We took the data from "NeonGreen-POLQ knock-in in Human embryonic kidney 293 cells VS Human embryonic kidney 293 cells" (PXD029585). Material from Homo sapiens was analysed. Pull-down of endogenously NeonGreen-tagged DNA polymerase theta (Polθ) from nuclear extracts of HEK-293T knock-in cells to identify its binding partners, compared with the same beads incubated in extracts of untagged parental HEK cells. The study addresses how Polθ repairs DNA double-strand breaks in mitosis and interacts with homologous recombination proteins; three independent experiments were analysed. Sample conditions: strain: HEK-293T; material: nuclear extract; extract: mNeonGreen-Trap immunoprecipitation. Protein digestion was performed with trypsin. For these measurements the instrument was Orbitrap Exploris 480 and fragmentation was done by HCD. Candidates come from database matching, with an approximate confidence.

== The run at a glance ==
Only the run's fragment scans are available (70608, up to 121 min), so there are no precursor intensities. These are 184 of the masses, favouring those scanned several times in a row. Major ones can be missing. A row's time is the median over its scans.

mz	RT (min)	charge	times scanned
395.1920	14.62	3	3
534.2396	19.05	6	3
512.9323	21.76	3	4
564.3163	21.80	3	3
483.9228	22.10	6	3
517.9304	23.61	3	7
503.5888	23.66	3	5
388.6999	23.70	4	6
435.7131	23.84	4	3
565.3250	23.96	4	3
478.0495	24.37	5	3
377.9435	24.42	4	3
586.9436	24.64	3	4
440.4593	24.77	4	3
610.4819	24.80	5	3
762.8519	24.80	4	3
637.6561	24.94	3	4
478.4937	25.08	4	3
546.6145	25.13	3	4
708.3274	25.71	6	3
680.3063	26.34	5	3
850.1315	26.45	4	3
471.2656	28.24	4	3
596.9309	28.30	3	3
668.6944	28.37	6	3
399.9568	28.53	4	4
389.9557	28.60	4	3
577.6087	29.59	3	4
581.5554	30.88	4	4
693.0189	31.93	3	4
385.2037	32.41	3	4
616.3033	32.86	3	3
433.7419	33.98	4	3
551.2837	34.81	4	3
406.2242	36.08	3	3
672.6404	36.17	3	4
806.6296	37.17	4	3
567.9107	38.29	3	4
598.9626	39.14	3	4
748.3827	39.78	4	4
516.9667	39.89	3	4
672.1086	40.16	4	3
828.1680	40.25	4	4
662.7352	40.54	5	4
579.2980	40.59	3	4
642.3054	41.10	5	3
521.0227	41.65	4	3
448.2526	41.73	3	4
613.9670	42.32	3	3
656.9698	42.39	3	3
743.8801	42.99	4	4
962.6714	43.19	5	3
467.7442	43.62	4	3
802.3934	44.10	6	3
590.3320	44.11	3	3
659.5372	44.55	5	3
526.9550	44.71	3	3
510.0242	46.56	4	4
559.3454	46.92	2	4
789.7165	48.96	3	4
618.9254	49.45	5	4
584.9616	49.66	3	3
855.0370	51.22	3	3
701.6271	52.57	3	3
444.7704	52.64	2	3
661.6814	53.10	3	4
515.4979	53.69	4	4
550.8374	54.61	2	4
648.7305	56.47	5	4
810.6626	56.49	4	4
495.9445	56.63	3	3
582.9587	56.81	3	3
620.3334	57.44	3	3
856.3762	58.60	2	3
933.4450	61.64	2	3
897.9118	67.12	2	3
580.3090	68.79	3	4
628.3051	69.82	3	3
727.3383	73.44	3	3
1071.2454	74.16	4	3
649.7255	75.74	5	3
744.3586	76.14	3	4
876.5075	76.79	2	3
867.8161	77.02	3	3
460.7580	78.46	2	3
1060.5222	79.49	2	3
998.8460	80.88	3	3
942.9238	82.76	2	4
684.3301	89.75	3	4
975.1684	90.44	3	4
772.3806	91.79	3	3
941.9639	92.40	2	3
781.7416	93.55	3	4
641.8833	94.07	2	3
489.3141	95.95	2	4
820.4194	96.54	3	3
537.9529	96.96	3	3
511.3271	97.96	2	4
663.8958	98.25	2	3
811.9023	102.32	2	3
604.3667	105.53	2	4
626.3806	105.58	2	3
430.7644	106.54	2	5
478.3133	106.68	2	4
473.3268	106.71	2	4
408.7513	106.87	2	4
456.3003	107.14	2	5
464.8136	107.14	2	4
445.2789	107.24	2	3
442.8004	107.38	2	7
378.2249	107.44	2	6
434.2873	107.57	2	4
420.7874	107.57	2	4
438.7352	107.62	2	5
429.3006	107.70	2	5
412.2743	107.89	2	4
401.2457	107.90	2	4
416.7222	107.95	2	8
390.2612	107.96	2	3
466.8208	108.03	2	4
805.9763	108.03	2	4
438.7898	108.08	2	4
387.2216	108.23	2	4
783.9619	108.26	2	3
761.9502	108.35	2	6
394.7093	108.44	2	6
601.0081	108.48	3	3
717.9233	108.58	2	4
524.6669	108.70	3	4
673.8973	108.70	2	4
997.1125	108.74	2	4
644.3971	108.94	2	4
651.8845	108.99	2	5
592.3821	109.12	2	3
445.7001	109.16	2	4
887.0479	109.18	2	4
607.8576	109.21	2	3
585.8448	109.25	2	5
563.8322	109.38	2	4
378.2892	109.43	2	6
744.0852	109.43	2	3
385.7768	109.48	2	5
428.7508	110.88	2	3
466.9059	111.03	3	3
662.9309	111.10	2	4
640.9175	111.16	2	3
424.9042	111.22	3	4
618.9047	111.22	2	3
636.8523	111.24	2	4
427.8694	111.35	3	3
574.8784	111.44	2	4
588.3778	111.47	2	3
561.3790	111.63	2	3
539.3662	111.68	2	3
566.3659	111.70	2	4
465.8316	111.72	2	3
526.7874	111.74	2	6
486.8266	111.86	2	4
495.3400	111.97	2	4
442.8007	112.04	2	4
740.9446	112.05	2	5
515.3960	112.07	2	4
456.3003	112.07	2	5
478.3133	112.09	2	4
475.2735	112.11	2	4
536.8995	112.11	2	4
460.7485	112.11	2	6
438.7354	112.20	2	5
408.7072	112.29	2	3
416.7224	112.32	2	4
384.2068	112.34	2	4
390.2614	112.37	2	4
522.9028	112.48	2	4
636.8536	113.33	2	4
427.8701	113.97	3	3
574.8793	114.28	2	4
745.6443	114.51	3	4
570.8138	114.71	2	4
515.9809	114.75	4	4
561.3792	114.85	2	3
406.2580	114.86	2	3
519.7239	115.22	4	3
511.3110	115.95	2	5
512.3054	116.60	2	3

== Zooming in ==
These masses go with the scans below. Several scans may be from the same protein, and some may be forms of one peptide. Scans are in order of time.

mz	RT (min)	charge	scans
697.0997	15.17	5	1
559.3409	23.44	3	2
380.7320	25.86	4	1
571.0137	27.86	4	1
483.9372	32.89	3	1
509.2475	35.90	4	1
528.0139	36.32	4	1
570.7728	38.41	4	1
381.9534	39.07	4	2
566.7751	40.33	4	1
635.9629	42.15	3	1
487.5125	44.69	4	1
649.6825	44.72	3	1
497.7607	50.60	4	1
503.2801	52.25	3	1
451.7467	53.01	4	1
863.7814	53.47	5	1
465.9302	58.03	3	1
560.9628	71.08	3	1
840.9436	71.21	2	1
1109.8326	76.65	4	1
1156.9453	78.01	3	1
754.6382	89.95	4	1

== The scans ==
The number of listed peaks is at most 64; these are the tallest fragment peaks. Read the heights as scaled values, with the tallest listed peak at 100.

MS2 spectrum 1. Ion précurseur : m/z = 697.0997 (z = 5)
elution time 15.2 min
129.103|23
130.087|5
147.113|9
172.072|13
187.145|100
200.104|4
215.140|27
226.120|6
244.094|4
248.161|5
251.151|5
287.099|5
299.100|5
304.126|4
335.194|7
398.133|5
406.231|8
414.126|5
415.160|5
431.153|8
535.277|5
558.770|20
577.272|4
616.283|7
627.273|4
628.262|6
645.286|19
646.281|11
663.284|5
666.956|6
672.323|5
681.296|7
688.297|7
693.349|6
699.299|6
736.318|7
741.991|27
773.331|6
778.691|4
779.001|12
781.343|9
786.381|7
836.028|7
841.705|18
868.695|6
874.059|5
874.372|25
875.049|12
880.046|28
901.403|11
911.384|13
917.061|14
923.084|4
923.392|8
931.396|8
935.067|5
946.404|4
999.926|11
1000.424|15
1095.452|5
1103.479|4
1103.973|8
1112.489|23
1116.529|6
Explained peaks:
y1-H2O 129.10
y1-NH3 130.09
y1 147.11
int(NG) 172.07
a2 187.15
int(AQ) 200.10
b2 215.14
int(QP) 226.12
int(QD) 244.09
y2 248.16
int(DGN) 287.10
y3 335.19
y4 406.23
int(QDGN) 415.16
y5 535.28
y10++ 558.77
y11++ 616.28
b7-H2O 627.27
b7-NH3 628.26
b7 645.29
int(PQHNGE) 663.28
y18+++ 666.96
b8-NH3 699.30
y20+++ 741.99
y14++ 781.34
y7 786.38
y23+++ 841.71
y16++ 874.37
y24+++ 880.05
y8 901.40
y17++ 931.40
y26+++ 946.40
y18++ 999.93
y18++ iso1 1000.42
y20-H2O++ 1103.48
y20-NH3++ 1103.97
y20++ 1112.49
y10 1116.53
Sequences that fit:
* TLNGGSDAQDGNQPQHNGESNEDSKDNHEASTK (prob. 99%)
Protein: PC4 and SFRS1-interacting protein (PSIP1, O75475)

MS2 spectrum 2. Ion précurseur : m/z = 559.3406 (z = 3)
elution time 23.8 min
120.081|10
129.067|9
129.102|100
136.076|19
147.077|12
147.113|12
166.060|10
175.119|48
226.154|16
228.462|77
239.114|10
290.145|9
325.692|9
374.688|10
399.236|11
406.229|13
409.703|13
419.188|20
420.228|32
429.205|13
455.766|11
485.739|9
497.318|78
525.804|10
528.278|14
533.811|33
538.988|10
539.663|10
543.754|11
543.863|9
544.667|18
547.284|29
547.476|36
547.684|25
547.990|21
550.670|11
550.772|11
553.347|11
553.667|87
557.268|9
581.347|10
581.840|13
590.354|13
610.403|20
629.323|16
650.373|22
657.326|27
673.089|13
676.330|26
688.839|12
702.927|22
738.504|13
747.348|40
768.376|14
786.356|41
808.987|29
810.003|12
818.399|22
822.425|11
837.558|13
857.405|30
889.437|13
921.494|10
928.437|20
Explained peaks:
y1 175.12
b8++ 420.23
y4 497.32
b10++ 533.81
precursor-NH3+++ 553.67
b11-H2O++ 581.35
b11-NH3++ 581.84
b11++ 590.35
y5 610.40
b13++ 702.93
y6 738.50
b8-NH3 822.43
y7 837.56
b9-NH3 921.49
Sequences that fit:
* RGRPAATEVKIPKPR (prob. 90%)
Protein: PC4 and SFRS1-interacting protein (PSIP1, O75475)
Probable co-eluting peptide: RLEEEEAAAEKEDR (3+), giving y2 290.15, b3 399.24, y3 419.19, b4 528.28, y4 547.28, b5 657.33, y5 676.33, y7 818.40, b7 857.41, y8 889.44, b8 928.44

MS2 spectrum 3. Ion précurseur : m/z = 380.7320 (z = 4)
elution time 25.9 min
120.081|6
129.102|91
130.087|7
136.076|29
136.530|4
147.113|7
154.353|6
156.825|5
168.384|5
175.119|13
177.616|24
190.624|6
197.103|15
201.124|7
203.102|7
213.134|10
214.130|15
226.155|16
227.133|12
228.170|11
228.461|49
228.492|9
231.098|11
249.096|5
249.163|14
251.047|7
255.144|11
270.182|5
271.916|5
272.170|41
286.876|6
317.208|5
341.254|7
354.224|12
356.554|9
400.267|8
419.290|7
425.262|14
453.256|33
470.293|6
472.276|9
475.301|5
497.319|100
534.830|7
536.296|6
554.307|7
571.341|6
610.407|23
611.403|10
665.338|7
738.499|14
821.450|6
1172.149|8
Compared with scan 2, the neutral mass is about 156.10 Da lighter. Recurring here: scan 2's y1, y4, y5 and y6.
Explained peaks:
y1 175.12
b2-NH3 197.10
int(TE-CO) 203.10
b2 214.13
int(PK) 226.16
b5++ 227.13
int(VK) 228.17
int(TE) 231.10
y4++ 249.16
y2-NH3 255.14
y2 272.17
int(VKI) 341.25
y9+++ 356.55
y3 400.27
y7++ 419.29
a5 425.26
b5 453.26
y8-NH3++ 475.30
y4 497.32
b6-H2O 536.30
b6 554.31
y5 610.41
b7-H2O 665.34
y6 738.50
Sequences that fit:
* GRPAATEVKIPKPR (prob. 99%)
Protein: PC4 and SFRS1-interacting protein (PSIP1, O75475)

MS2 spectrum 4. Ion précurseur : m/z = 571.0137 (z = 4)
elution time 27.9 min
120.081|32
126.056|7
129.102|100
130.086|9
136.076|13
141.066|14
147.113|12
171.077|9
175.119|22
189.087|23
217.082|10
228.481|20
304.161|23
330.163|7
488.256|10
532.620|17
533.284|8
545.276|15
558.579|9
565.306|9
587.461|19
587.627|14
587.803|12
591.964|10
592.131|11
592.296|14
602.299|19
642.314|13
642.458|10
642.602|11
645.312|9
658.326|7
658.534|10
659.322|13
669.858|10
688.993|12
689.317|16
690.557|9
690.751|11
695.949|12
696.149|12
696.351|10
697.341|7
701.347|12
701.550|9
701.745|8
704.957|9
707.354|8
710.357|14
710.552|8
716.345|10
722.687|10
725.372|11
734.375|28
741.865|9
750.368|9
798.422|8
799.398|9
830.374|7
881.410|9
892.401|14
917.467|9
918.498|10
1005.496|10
Explained peaks:
y1 175.12
a2 189.09
b2 217.08
y2 304.16
y17+++ 688.99
y13++ 799.40
y7 892.40
Sequences that fit:
* SEDQSHVVQEHLSEEKDER (prob. 90%)
Protein: Zinc finger protein 518A (ZNF518A, Q6AHZ1)

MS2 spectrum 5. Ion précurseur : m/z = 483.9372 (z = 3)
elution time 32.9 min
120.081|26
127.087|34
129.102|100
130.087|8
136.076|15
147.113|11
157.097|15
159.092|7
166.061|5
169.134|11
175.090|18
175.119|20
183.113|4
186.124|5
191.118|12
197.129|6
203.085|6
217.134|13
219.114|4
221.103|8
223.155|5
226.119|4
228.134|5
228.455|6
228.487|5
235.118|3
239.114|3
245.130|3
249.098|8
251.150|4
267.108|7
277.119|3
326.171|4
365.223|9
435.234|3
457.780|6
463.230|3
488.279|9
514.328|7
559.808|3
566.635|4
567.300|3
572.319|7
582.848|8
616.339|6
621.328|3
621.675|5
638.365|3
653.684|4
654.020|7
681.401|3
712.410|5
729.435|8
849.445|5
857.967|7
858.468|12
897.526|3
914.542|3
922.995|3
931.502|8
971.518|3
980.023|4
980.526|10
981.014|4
Explained peaks:
imm. F 120.08
y1-H2O 129.10
y1-NH3 130.09
y1 147.11
a2 191.12
b2 219.11
y10++ 559.81
y6 681.40
Sequences that fit:
* AFLTQAHLVGHQK (prob. 90%)
Protein: Zinc finger protein 17 (ZNF17, P17021) (or a close relative)

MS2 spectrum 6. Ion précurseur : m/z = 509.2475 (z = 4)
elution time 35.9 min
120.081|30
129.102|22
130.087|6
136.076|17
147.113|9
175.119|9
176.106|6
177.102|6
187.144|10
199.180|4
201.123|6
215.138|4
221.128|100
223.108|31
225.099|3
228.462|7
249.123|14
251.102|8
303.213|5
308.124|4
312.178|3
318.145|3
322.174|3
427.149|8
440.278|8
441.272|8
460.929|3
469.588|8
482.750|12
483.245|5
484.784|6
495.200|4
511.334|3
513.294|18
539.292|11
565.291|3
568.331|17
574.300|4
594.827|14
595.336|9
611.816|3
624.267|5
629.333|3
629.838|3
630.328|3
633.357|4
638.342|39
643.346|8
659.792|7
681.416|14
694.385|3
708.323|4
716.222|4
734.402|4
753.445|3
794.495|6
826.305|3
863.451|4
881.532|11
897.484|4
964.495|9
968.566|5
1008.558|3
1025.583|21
Explained peaks:
y1-H2O 129.10
y1-NH3 130.09
y1 147.11
y8+++ 322.17
y8++ 482.75
b5-H2O 495.20
y9++ 539.29
y6 734.40
b8-H2O 826.31
y7 863.45
y8 964.50
Sequences that fit:
* QPCPSESDIITEEDKSKK (prob. 90%)
Protein: PC4 and SFRS1-interacting protein (PSIP1, O75475)
Probable co-eluting peptide: TFSYGSSLIQHRK (3+), giving b2 249.12, y2 303.21, y4 568.33, y5 681.42, y6 794.50, y7 881.53, y8 968.57, y9 1025.58

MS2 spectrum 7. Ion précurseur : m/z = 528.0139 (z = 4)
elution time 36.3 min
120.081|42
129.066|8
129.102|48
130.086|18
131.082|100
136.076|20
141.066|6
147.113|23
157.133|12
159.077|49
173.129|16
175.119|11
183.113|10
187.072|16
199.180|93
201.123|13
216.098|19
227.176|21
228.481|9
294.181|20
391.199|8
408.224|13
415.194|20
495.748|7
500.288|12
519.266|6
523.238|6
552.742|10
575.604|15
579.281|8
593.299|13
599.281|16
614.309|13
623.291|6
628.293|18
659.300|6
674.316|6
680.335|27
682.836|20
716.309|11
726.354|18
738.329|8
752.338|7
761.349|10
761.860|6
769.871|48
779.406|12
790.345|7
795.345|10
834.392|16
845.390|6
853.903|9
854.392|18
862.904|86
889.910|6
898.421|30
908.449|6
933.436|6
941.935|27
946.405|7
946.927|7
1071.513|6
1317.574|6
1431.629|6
Explained peaks:
imm. F 120.08
int(AG) 129.07
y1-H2O 129.10
y1-NH3 130.09
int(SA-CO) 131.08
imm. Y 136.08
int(SA-H2O) 141.07
y1 147.11
int(SA) 159.08
int(LS-CO) 173.13
int(LS-H2O) 183.11
int(GE) 187.07
a2 199.18
int(LS) 201.12
int(SAG) 216.10
b2 227.18
y2 294.18
y3-NH3 391.20
y3 408.22
y15+++ 575.60
y5 593.30
y16+++ 599.28
y10++ 614.31
y17+++ 628.29
y6 680.34
y11++ 682.84
y12++ 726.35
y13++ 769.87
y7 779.41
y14++ 834.39
y15-H2O++ 853.90
y15-NH3++ 854.39
y15++ 862.90
y16-NH3++ 889.91
y16++ 898.42
y8 908.45
y17++ 941.94
y9 1071.51
Sequences that fit:
* ILSAGESSHRYEVSGQNFK (prob. 99%)
Protein: Zinc finger protein 594 (ZNF594, Q96JF6)

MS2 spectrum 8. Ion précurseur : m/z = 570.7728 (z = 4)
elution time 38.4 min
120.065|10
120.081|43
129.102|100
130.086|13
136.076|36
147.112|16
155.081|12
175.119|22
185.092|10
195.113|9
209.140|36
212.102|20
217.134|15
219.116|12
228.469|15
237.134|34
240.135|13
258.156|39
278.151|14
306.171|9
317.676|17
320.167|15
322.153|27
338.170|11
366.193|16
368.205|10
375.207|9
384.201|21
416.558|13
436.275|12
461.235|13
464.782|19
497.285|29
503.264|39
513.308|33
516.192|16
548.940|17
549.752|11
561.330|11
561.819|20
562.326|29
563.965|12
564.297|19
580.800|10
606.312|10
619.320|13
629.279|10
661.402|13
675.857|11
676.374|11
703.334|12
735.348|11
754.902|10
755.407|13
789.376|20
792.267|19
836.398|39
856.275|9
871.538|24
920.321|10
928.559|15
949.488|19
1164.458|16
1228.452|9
Explained peaks:
y1-H2O 129.10
y1-NH3 130.09
y1 147.11
a2 219.12
b3 375.21
b4 503.26
y5 606.31
b6 703.33
y6 735.35
y14++ 789.38
y7 836.40
y8 949.49
Sequences that fit:
* M[Oxidation]VKQPCPSESDIITEEDKSK (prob. 90%)
Protein: PC4 and SFRS1-interacting protein (PSIP1, O75475)

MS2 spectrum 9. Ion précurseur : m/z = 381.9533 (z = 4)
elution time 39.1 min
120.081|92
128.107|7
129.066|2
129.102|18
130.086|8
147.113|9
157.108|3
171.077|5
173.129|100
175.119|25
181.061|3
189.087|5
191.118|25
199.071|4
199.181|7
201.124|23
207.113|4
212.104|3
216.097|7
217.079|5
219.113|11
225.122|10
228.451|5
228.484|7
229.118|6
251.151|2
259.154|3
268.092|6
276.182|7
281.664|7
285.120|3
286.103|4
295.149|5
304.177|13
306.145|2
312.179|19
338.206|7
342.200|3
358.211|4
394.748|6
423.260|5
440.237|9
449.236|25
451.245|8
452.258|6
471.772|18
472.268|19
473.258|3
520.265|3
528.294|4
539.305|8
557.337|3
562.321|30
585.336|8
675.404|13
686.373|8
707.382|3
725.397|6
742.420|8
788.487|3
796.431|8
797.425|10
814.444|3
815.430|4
Explained peaks:
imm. F 120.08
y1-H2O 157.11
int(ST-H2O) 171.08
y1 175.12
int(ST) 189.09
a2 191.12
int(DL-CO) 201.12
int(SQ) 216.10
b2 219.11
y3++ 225.12
int(DL) 229.12
int(IH) 251.15
y4++ 281.66
y2-NH3 295.15
b3 306.15
y2 312.18
y5++ 338.21
int(DLI) 342.20
y6++ 394.75
y3 449.24
y7++ 452.26
y4 562.32
y5 675.40
y6 788.49
Sequences that fit:
* AFSQSTDLIIHHR (prob. 99%)
Protein: Zinc finger protein 594 (ZNF594, Q96JF6)

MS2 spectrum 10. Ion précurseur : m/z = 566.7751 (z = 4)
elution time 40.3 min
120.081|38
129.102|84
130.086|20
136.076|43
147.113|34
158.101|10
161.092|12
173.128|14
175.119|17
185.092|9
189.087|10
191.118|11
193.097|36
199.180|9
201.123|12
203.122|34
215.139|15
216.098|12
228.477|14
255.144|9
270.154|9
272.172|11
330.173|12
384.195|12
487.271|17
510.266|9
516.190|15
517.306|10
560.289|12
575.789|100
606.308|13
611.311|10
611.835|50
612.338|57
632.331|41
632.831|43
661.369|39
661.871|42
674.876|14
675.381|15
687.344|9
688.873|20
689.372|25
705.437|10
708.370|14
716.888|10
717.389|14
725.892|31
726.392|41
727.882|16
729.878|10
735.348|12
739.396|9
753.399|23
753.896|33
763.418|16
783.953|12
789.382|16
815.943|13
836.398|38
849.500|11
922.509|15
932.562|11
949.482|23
Compared with scan 8, the neutral mass is about 15.99 Da lighter. Recurring here: that scan's y1, y5, y6, y7, y8 and y14++. Moved by the same mass: that scan's b4 to 487.27.
Explained peaks:
y1-H2O 129.10
y1-NH3 130.09
y1 147.11
a2 203.12
b4 487.27
y5 606.31
y6 735.35
y14++ 789.38
y7 836.40
y8 949.48
Sequences that fit:
* MVKQPCPSESDIITEEDKSK (prob. 90%)
Protein: PC4 and SFRS1-interacting protein (PSIP1, O75475)

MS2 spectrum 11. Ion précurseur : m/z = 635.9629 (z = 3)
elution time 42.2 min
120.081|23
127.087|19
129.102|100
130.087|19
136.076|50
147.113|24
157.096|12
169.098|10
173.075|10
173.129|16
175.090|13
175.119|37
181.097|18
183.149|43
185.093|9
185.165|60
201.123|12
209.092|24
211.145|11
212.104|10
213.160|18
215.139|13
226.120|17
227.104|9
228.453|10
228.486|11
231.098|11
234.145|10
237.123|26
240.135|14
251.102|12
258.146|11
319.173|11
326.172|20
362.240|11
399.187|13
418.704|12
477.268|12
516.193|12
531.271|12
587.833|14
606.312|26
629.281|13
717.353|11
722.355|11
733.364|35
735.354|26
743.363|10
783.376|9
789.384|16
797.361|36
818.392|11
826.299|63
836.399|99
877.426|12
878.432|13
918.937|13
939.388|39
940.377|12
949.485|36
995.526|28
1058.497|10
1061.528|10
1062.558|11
Against scan 6, this peptide measures about 128.09 Da lighter. The peaks in common include that scan's y1. Shifted by that mass, divided by the ion's charge: scan 6's y6 to 606.31 (y5 here), y7 to 735.35 (y6 here), y8 to 836.40 (y7 here), y8++ to 418.70 (y7++ here).
Explained peaks:
y1-H2O 129.10
y1-NH3 130.09
y1 147.11
b2-NH3 209.09
b2 226.12
y2 234.15
y3 362.24
y7++ 418.70
y4 477.27
int(PSESD) 516.19
y5 606.31
int(PSESDI) 629.28
y6 735.35
y14++ 789.38
y7-H2O 818.39
b8-H2O 826.30
y7 836.40
b9-H2O 939.39
b9-NH3 940.38
y8 949.49
y9 1062.56
Sequences that fit:
* QPCPSESDIITEEDKSK (prob. 99%)
Protein: PC4 and SFRS1-interacting protein (PSIP1, O75475)

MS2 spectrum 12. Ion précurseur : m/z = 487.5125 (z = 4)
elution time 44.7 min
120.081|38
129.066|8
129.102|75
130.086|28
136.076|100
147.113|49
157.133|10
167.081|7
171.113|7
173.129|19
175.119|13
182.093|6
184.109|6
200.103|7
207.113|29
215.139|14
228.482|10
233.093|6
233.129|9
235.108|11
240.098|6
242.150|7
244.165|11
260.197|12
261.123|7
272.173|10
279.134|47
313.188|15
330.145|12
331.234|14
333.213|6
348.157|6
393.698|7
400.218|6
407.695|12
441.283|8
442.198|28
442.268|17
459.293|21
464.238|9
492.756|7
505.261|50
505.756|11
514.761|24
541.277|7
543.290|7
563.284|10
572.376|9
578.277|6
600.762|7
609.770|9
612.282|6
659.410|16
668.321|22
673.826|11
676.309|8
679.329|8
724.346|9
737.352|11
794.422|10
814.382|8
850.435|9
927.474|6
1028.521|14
Explained peaks:
y1-H2O 129.10
y1-NH3 130.09
imm. Y 136.08
y1 147.11
int(QA) 200.10
a2 207.11
int(LT) 215.14
int(PY-CO) 233.13
b2 235.11
int(LQ) 242.15
y2 260.20
int(PY) 261.12
int(LQA) 313.19
int(PYS-H2O) 330.15
y3 331.23
int(PYS) 348.16
int(SLQA) 400.22
b7++ 407.70
y4-H2O 441.28
y4-NH3 442.27
y4 459.29
b8++ 464.24
b9-H2O++ 505.76
b9++ 514.76
b10++ 563.28
y5 572.38
y6 659.41
b12-H2O++ 679.33
b7 814.38
b8 927.47
b9 1028.52
Sequences that fit:
* AYNKEAHLTPYSLQAIK (prob. 99%)
Protein: Replication factor C subunit 1 (RFC1, P35251)

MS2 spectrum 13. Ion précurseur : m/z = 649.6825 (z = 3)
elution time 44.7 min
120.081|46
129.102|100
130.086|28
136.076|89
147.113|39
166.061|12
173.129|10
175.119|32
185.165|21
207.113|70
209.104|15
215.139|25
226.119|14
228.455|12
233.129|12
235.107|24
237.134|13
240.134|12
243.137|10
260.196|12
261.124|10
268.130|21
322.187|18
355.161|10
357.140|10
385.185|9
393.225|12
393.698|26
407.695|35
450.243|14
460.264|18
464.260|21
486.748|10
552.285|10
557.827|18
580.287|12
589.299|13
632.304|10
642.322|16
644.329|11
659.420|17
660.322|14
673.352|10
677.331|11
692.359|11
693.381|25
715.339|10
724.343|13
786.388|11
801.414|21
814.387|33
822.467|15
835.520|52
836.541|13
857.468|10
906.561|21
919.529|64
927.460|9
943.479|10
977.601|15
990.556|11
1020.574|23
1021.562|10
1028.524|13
The same neutral mass as scan 12, at another charge and at about the same time. Recurring here: that scan's b2, b7, b7++, b8, b9, y1, y2 and y6.
Explained peaks:
y1-H2O 129.10
y1-NH3 130.09
imm. Y 136.08
y1 147.11
a2 207.11
b2 235.11
y2 260.20
int(AHL) 322.19
b7++ 407.70
y8++ 460.26
int(PYSLQ) 589.30
y6 659.42
b6 677.33
a7 786.39
b7 814.39
y7 822.47
y8 919.53
b8 927.46
y9 1020.57
b9 1028.52
Sequences that fit:
* AYNKEAHLTPYSLQAIK (prob. 99%)
Protein: Replication factor C subunit 1 (RFC1, P35251)

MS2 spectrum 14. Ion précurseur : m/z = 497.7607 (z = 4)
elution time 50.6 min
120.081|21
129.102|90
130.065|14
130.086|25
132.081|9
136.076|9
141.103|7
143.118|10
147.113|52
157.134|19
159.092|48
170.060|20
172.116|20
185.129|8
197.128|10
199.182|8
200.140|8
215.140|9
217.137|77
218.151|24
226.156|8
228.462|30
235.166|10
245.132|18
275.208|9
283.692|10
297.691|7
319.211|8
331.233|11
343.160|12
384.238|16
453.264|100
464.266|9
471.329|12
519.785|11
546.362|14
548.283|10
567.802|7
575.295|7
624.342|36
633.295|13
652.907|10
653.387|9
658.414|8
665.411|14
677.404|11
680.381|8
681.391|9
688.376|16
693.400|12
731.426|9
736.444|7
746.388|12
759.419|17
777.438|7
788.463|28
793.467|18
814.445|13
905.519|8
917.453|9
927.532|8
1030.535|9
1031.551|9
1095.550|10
Explained peaks:
imm. F 120.08
y1-H2O 129.10
y1-NH3 130.09
y1 147.11
imm. W 159.09
int(IDN) 343.16
y8++ 464.27
y4 471.33
y9-H2O++ 519.79
b6 633.30
b7 746.39
y7 814.45
y8 927.53
Sequences that fit:
* KGFNEGLWEIDNNPKVK (prob. 90%)
Protein: PC4 and SFRS1-interacting protein (PSIP1, O75475)
Probable co-eluting peptide: LNRLPAAGVGDMVM[Oxidation]ATVKK (4+), giving y2 275.21, b3 384.24, y5 546.36, b6 665.41, y6 693.40, b7 736.44, b8 793.47, y10 1095.55

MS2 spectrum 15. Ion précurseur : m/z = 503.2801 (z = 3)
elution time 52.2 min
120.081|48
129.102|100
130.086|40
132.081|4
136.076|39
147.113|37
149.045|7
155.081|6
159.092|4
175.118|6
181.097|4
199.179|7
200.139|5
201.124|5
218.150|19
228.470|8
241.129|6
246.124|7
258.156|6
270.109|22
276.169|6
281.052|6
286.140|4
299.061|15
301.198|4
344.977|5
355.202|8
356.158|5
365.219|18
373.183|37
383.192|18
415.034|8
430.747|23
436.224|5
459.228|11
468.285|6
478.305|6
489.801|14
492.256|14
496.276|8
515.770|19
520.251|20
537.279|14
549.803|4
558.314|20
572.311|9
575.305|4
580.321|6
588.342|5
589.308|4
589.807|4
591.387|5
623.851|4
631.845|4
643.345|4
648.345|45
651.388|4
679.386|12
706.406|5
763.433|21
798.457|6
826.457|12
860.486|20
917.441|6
Explained peaks:
imm. F 120.08
y1-H2O 129.10
y1-NH3 130.09
y1 147.11
int(PG) 155.08
y2-H2O 200.14
y2-NH3 201.12
y2 218.15
b2-NH3 241.13
b2 258.16
int(PGD) 270.11
int(FK) 276.17
int(GDL) 286.14
b3-NH3 356.16
y3 365.22
b3 373.18
int(PGDL) 383.19
y8++ 430.75
b8++ 459.23
y4 478.31
a4 492.26
int(PGDLI) 496.28
b9++ 515.77
b4 520.25
b10++ 572.31
y5 591.39
int(PGDLIF) 643.35
b5 648.35
y6 706.41
y7 763.43
y8 860.49
b8 917.44
Sequences that fit:
* TRDFKPGDLIFAK (prob. 99%)
Protein: PC4 and SFRS1-interacting protein (PSIP1, O75475)

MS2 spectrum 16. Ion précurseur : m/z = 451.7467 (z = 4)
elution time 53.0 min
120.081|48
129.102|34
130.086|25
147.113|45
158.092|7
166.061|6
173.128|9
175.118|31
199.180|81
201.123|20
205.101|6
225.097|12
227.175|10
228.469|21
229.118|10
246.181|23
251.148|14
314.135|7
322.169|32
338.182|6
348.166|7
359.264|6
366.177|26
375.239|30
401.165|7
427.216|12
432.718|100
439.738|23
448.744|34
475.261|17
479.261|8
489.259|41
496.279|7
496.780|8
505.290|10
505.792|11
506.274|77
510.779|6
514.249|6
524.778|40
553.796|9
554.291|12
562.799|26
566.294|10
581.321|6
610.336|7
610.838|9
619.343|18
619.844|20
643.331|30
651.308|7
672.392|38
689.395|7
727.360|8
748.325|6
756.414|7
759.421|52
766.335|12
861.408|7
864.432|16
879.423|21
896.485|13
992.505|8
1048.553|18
Explained peaks:
y1-NH3 158.09
y1 175.12
b3++ 205.10
a2 225.10
y5++ 322.17
y3 375.24
b7++ 432.72
b8++ 489.26
y4 506.27
b9++ 524.78
b10++ 581.32
y5 643.33
y12-H2O++ 689.40
y6 756.41
b7 864.43
b9 1048.55
Sequences that fit:
* HDRIVQDLALHMSLR (prob. 99%)
Protein: Replication factor C subunit 1 (RFC1, P35251)

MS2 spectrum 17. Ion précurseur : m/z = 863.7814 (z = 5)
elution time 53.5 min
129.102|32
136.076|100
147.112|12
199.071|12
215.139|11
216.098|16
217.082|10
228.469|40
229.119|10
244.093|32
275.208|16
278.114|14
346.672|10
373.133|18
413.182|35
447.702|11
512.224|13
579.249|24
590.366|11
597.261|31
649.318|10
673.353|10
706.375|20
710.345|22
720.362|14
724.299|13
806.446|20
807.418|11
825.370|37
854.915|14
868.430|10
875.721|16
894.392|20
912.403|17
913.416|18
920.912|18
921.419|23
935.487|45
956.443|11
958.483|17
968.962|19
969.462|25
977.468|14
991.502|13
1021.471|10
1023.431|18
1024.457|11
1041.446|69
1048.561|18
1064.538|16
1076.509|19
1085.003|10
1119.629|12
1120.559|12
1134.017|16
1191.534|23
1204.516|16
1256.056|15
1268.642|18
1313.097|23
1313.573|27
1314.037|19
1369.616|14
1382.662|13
Explained peaks:
y1-H2O 129.10
imm. Y 136.08
y1 147.11
int(SE-H2O) 199.07
int(SQ) 216.10
int(SE) 217.08
int(LD) 229.12
int(NE) 244.09
y2 275.21
int(YN) 278.11
b7-H2O++ 346.67
int(NEE) 373.13
b4 413.18
b9-H2O++ 447.70
b10-H2O++ 512.22
b6-H2O 579.25
y5 590.37
b6 597.26
b7 710.35
b13++ 724.30
y7 806.45
b8 825.37
y23+++ 875.72
b9-H2O 894.39
b9 912.40
y24+++ 913.42
y8 935.49
y25+++ 956.44
y17++ 968.96
y17++ iso1 969.46
b10-H2O 1023.43
b10 1041.45
y9 1048.56
y19++ 1076.51
y20++ 1134.02
y21++ 1191.53
b11 1204.52
y22++ 1256.06
y24++ 1369.62
Sequences that fit:
* HSTSPSLDSEYNEELNEDDSQSDEKDQDAIETDAMIKK at M+1 (prob. 95%)
Protein: Replication factor C subunit 1 (RFC1, P35251)

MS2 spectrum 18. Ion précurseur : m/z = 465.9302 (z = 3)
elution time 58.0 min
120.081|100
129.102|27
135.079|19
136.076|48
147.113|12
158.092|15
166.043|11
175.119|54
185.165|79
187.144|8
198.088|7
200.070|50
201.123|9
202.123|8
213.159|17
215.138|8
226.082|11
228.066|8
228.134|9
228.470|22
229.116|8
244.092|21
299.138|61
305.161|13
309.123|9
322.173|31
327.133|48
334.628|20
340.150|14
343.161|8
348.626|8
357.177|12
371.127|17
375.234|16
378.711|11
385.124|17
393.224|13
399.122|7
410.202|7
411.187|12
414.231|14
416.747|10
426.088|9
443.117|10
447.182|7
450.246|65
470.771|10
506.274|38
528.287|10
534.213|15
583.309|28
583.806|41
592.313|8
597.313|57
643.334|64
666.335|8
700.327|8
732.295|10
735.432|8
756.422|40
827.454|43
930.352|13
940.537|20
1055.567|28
Relative to scan 16, this peptide measures about 408.19 Da lighter. The peaks in common include that scan's y1, y3, y4, y5, y5++ and y6.
Explained peaks:
y1-NH3 158.09
y1 175.12
a2 185.17
int(SL) 201.12
b2 213.16
int(VQ) 228.13
int(DL) 229.12
int(QD) 244.09
y5++ 322.17
int(VQD) 343.16
int(QDL) 357.18
y3 375.23
y6++ 378.71
y7++ 414.23
y8++ 470.77
y4 506.27
y9++ 528.29
y10-H2O++ 583.31
y10-NH3++ 583.81
y10++ 592.31
y5 643.33
b7-H2O 735.43
y6 756.42
y7 827.45
y8 940.54
y9 1055.57
Sequences that fit:
* IVQDLALHMSLR (prob. 99%)
Protein: Replication factor C subunit 1 (RFC1, P35251)

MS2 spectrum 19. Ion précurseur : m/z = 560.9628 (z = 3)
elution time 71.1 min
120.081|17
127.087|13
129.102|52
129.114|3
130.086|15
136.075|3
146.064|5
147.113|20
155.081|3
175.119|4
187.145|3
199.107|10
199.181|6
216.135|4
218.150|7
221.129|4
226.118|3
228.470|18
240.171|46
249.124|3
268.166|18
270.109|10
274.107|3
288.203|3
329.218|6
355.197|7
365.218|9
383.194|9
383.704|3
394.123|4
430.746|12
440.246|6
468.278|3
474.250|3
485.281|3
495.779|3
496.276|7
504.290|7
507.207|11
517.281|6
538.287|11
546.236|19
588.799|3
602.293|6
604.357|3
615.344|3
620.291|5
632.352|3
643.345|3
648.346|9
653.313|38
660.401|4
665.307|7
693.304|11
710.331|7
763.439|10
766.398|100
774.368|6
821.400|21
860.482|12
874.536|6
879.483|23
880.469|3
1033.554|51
Against scan 15, the neutral mass is about 173.05 Da heavier. Shared peaks include that scan's y1, y2, y3, y7, y8 and y8++. Moved by the same mass, divided by the ion's charge: scan 15's b3 to 546.24 (b4 here), b4 to 693.30 (b5 here), b5 to 821.40 (b6 here), b9++ to 602.29 (b10++ here).
Explained peaks:
imm. F 120.08
y1-H2O 129.10
imm. R 129.11
y1-NH3 130.09
a1 146.06
y1 147.11
y2 218.15
int(PGD) 270.11
y3 365.22
int(PGDL) 383.19
y8++ 430.75
int(PGDLI) 496.28
b4 546.24
b10++ 602.29
int(PGDLIF) 643.35
a5 665.31
b5 693.30
y7 763.44
b6 821.40
y8 860.48
Sequences that fit:
* [Acetyl]-MTRDFKPGDLIFAK (prob. 99%)
Protein: PC4 and SFRS1-interacting protein (PSIP1, O75475)

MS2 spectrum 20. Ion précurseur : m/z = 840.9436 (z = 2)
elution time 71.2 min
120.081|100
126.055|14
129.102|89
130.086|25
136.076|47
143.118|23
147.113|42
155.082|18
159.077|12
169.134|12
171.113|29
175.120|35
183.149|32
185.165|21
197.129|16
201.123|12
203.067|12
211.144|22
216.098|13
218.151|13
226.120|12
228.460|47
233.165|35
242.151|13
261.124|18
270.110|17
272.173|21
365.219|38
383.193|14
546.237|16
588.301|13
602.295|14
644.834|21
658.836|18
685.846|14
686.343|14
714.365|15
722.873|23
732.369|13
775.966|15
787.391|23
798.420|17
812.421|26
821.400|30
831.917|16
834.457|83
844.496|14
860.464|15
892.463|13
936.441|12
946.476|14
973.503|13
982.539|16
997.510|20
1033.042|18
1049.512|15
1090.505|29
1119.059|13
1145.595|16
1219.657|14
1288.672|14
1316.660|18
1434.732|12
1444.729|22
Same neutral mass as scan 19, in a different charge state and at about the same time. The peaks in common include scan 19's b4, b6, b10++, y1, y2 and y3.
Explained peaks:
imm. F 120.08
y1-H2O 129.10
y1-NH3 130.09
y1 147.11
y2-NH3 201.12
y2 218.15
int(PGD) 270.11
y3 365.22
int(PGDL) 383.19
b4 546.24
b10++ 602.30
b11++ 658.84
b12++ 732.37
b6 821.40
b9 1090.51
a11 1288.67
b11 1316.66
Sequences that fit:
* [Acetyl]-MTRDFKPGDLIFAK (prob. 99%)
Protein: PC4 and SFRS1-interacting protein (PSIP1, O75475)
Probable co-eluting peptide: GLLGDAPNDPRGGTLLSVTGEVEPR (3+), giving b2 171.11, y1 175.12, y2 272.17, y6 686.34, y7 787.39, y9 973.50, b15 1434.73

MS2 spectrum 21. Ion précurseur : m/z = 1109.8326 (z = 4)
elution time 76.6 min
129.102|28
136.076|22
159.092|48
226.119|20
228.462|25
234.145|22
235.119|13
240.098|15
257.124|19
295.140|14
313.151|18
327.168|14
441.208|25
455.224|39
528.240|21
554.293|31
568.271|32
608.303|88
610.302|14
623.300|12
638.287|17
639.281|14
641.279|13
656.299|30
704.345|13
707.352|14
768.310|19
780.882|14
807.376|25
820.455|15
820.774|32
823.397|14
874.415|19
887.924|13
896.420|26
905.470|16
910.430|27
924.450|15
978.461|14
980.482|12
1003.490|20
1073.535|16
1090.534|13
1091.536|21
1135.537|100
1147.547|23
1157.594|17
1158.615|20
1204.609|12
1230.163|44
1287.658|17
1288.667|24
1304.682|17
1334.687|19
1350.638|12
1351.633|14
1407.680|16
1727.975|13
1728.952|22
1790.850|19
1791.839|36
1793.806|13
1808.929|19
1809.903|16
Explained peaks:
y1-H2O 129.10
imm. Y 136.08
imm. W 159.09
b5 641.28
b12++ 704.35
y22+++ 820.46
b16++ 874.42
y11 1157.59
y22++ 1230.16
y12-NH3 1287.66
y12-NH3 iso1 1288.67
y12 1304.68
b12 1407.68
y16 1808.93
Sequences that fit:
* GYPHWPARVDEVPDGAVKPPTNKLPIFFFGTHETAFLGPK at M+3 (prob. 60%)
Protein: PC4 and SFRS1-interacting protein (PSIP1, O75475), if the peptide is right

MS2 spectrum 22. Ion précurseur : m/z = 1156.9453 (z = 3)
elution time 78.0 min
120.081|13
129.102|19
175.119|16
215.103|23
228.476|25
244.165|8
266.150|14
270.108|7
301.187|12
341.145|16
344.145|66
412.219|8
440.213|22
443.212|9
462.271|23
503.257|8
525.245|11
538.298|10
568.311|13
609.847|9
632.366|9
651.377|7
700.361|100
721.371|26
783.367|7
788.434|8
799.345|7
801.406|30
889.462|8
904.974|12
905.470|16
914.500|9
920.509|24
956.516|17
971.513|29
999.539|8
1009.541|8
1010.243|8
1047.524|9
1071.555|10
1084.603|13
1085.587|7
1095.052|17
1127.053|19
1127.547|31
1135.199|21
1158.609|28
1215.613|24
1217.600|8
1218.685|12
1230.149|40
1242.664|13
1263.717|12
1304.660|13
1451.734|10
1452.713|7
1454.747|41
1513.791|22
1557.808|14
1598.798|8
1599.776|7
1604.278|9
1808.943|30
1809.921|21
Explained peaks:
imm. F 120.08
y1-H2O 129.10
b2 215.10
y2 244.17
int(PDG) 270.11
y3 301.19
int(PDGA) 341.15
b3 344.15
int(PDGAV) 440.21
b4 443.21
int(PPTNK) 538.30
int(PDGAVK) 568.31
y6 632.37
int(PPTNKL) 651.38
y16++ 904.97
y16++ iso1 905.47
y9 999.54
b19++ 1009.54
y22++ 1230.15
y12 1304.66
y13 1451.73
b27++ 1454.75
y28++ 1513.79
y14 1598.80
y16 1808.94
Sequences that fit:
* VDEVPDGAVKPPTNKLPIFFFGTHETAFLGPK (prob. 90%)
Protein: PC4 and SFRS1-interacting protein (PSIP1, O75475)
Probable co-eluting peptide: GAMPPAPVPAGTPAPPGPATMM[Oxidation]PDGTLGLTPPTTER (3+), giving y1 175.12, b6 525.25, y6 700.36, b8 721.37, y7 801.41, b10 889.46, y9 971.51, b12 1047.52, y10 1084.60, b14 1215.61, y12 1242.66

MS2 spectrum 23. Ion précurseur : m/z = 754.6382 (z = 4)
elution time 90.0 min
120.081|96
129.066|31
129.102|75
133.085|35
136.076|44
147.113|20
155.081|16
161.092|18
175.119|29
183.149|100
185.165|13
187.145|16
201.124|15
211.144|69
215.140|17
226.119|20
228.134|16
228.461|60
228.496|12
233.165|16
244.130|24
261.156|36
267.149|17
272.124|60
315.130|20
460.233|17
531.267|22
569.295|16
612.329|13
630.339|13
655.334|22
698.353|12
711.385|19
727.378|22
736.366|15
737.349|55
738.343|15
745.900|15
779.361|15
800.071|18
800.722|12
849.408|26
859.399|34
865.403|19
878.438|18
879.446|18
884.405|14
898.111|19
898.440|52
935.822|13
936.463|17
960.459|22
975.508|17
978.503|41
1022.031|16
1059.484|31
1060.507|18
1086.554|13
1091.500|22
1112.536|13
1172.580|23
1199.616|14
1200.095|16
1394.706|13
Explained peaks:
imm. F 120.08
y1-H2O 129.10
imm. Y 136.08
y1 147.11
a2 183.15
b2 211.14
y2-NH3 244.13
y2 261.16
y18+++ 698.35
b19+++ 711.39
y6 737.35
y21+++ 800.07
b16-H2O++ 879.45
y7 884.41
y23+++ 898.11
y23+++ iso1 898.44
y17++ 978.50
y9 1112.54
y12 1394.71
Sequences that fit:
* LPIFFFGTHETAFLGPKDIFPYSENK (prob. 90%)
Protein: PC4 and SFRS1-interacting protein (PSIP1, O75475)

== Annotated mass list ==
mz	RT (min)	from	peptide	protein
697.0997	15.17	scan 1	TLNGGSDAQDGNQPQHNGESNEDSKDNHEASTK	PSIP1
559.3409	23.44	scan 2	RGRPAATEVKIPKPR	PSIP1
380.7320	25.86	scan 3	GRPAATEVKIPKPR	PSIP1
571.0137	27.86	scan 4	SEDQSHVVQEHLSEEKDER	ZNF518A
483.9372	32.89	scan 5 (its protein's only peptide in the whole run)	AFLTQAHLVGHQK	ZNF17 (or a close relative) (rests on one peptide)
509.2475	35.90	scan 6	QPCPSESDIITEEDKSKK	PSIP1
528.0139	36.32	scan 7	ILSAGESSHRYEVSGQNFK	ZNF594
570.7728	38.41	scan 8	M[Oxidation]VKQPCPSESDIITEEDKSK	PSIP1
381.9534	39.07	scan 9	AFSQSTDLIIHHR	ZNF594
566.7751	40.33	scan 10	MVKQPCPSESDIITEEDKSK	PSIP1
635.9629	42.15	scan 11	QPCPSESDIITEEDKSK	PSIP1
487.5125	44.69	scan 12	AYNKEAHLTPYSLQAIK	RFC1
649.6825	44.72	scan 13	AYNKEAHLTPYSLQAIK	RFC1
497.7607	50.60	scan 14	KGFNEGLWEIDNNPKVK	PSIP1
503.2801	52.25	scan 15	TRDFKPGDLIFAK	PSIP1
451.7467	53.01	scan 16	HDRIVQDLALHMSLR	RFC1
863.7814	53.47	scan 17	HSTSPSLDSEYNEELNEDDSQSDEKDQDAIETDAMIKK at M+1	RFC1
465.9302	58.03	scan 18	IVQDLALHMSLR	RFC1
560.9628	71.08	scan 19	[Acetyl]-MTRDFKPGDLIFAK	PSIP1
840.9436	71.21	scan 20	[Acetyl]-MTRDFKPGDLIFAK	PSIP1
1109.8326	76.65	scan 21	GYPHWPARVDEVPDGAVKPPTNKLPIFFFGTHETAFLGPK at M+3 (uncertain)	PSIP1, if the peptide is right
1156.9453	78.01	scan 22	VDEVPDGAVKPPTNKLPIFFFGTHETAFLGPK	PSIP1
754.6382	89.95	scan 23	LPIFFFGTHETAFLGPKDIFPYSENK	PSIP1

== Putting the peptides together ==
- Scans 1, 2, 3, 6, 8, 10, 11, 14, 15, 19, 20, 22 and 23: 11 peptides of PC4 and SFRS1-interacting protein (PSIP1, O75475). These scans cover residues 1-14, 25-65, 75-91, 180-194, 199-219 and 477-509 of its 530 residues. Scan 21 may belong here too.
- Scans 7 and 9: 2 peptides of Zinc finger protein 594 (ZNF594, Q96JF6). These scans cover residues 91-109 and 247-259 of its 807 residues.
- Scans 12, 13, 16, 17 and 18: 4 peptides of Replication factor C subunit 1 (RFC1, P35251). These scans cover residues 972-986, 1065-1081 and 1085-1122 of its 1148 residues.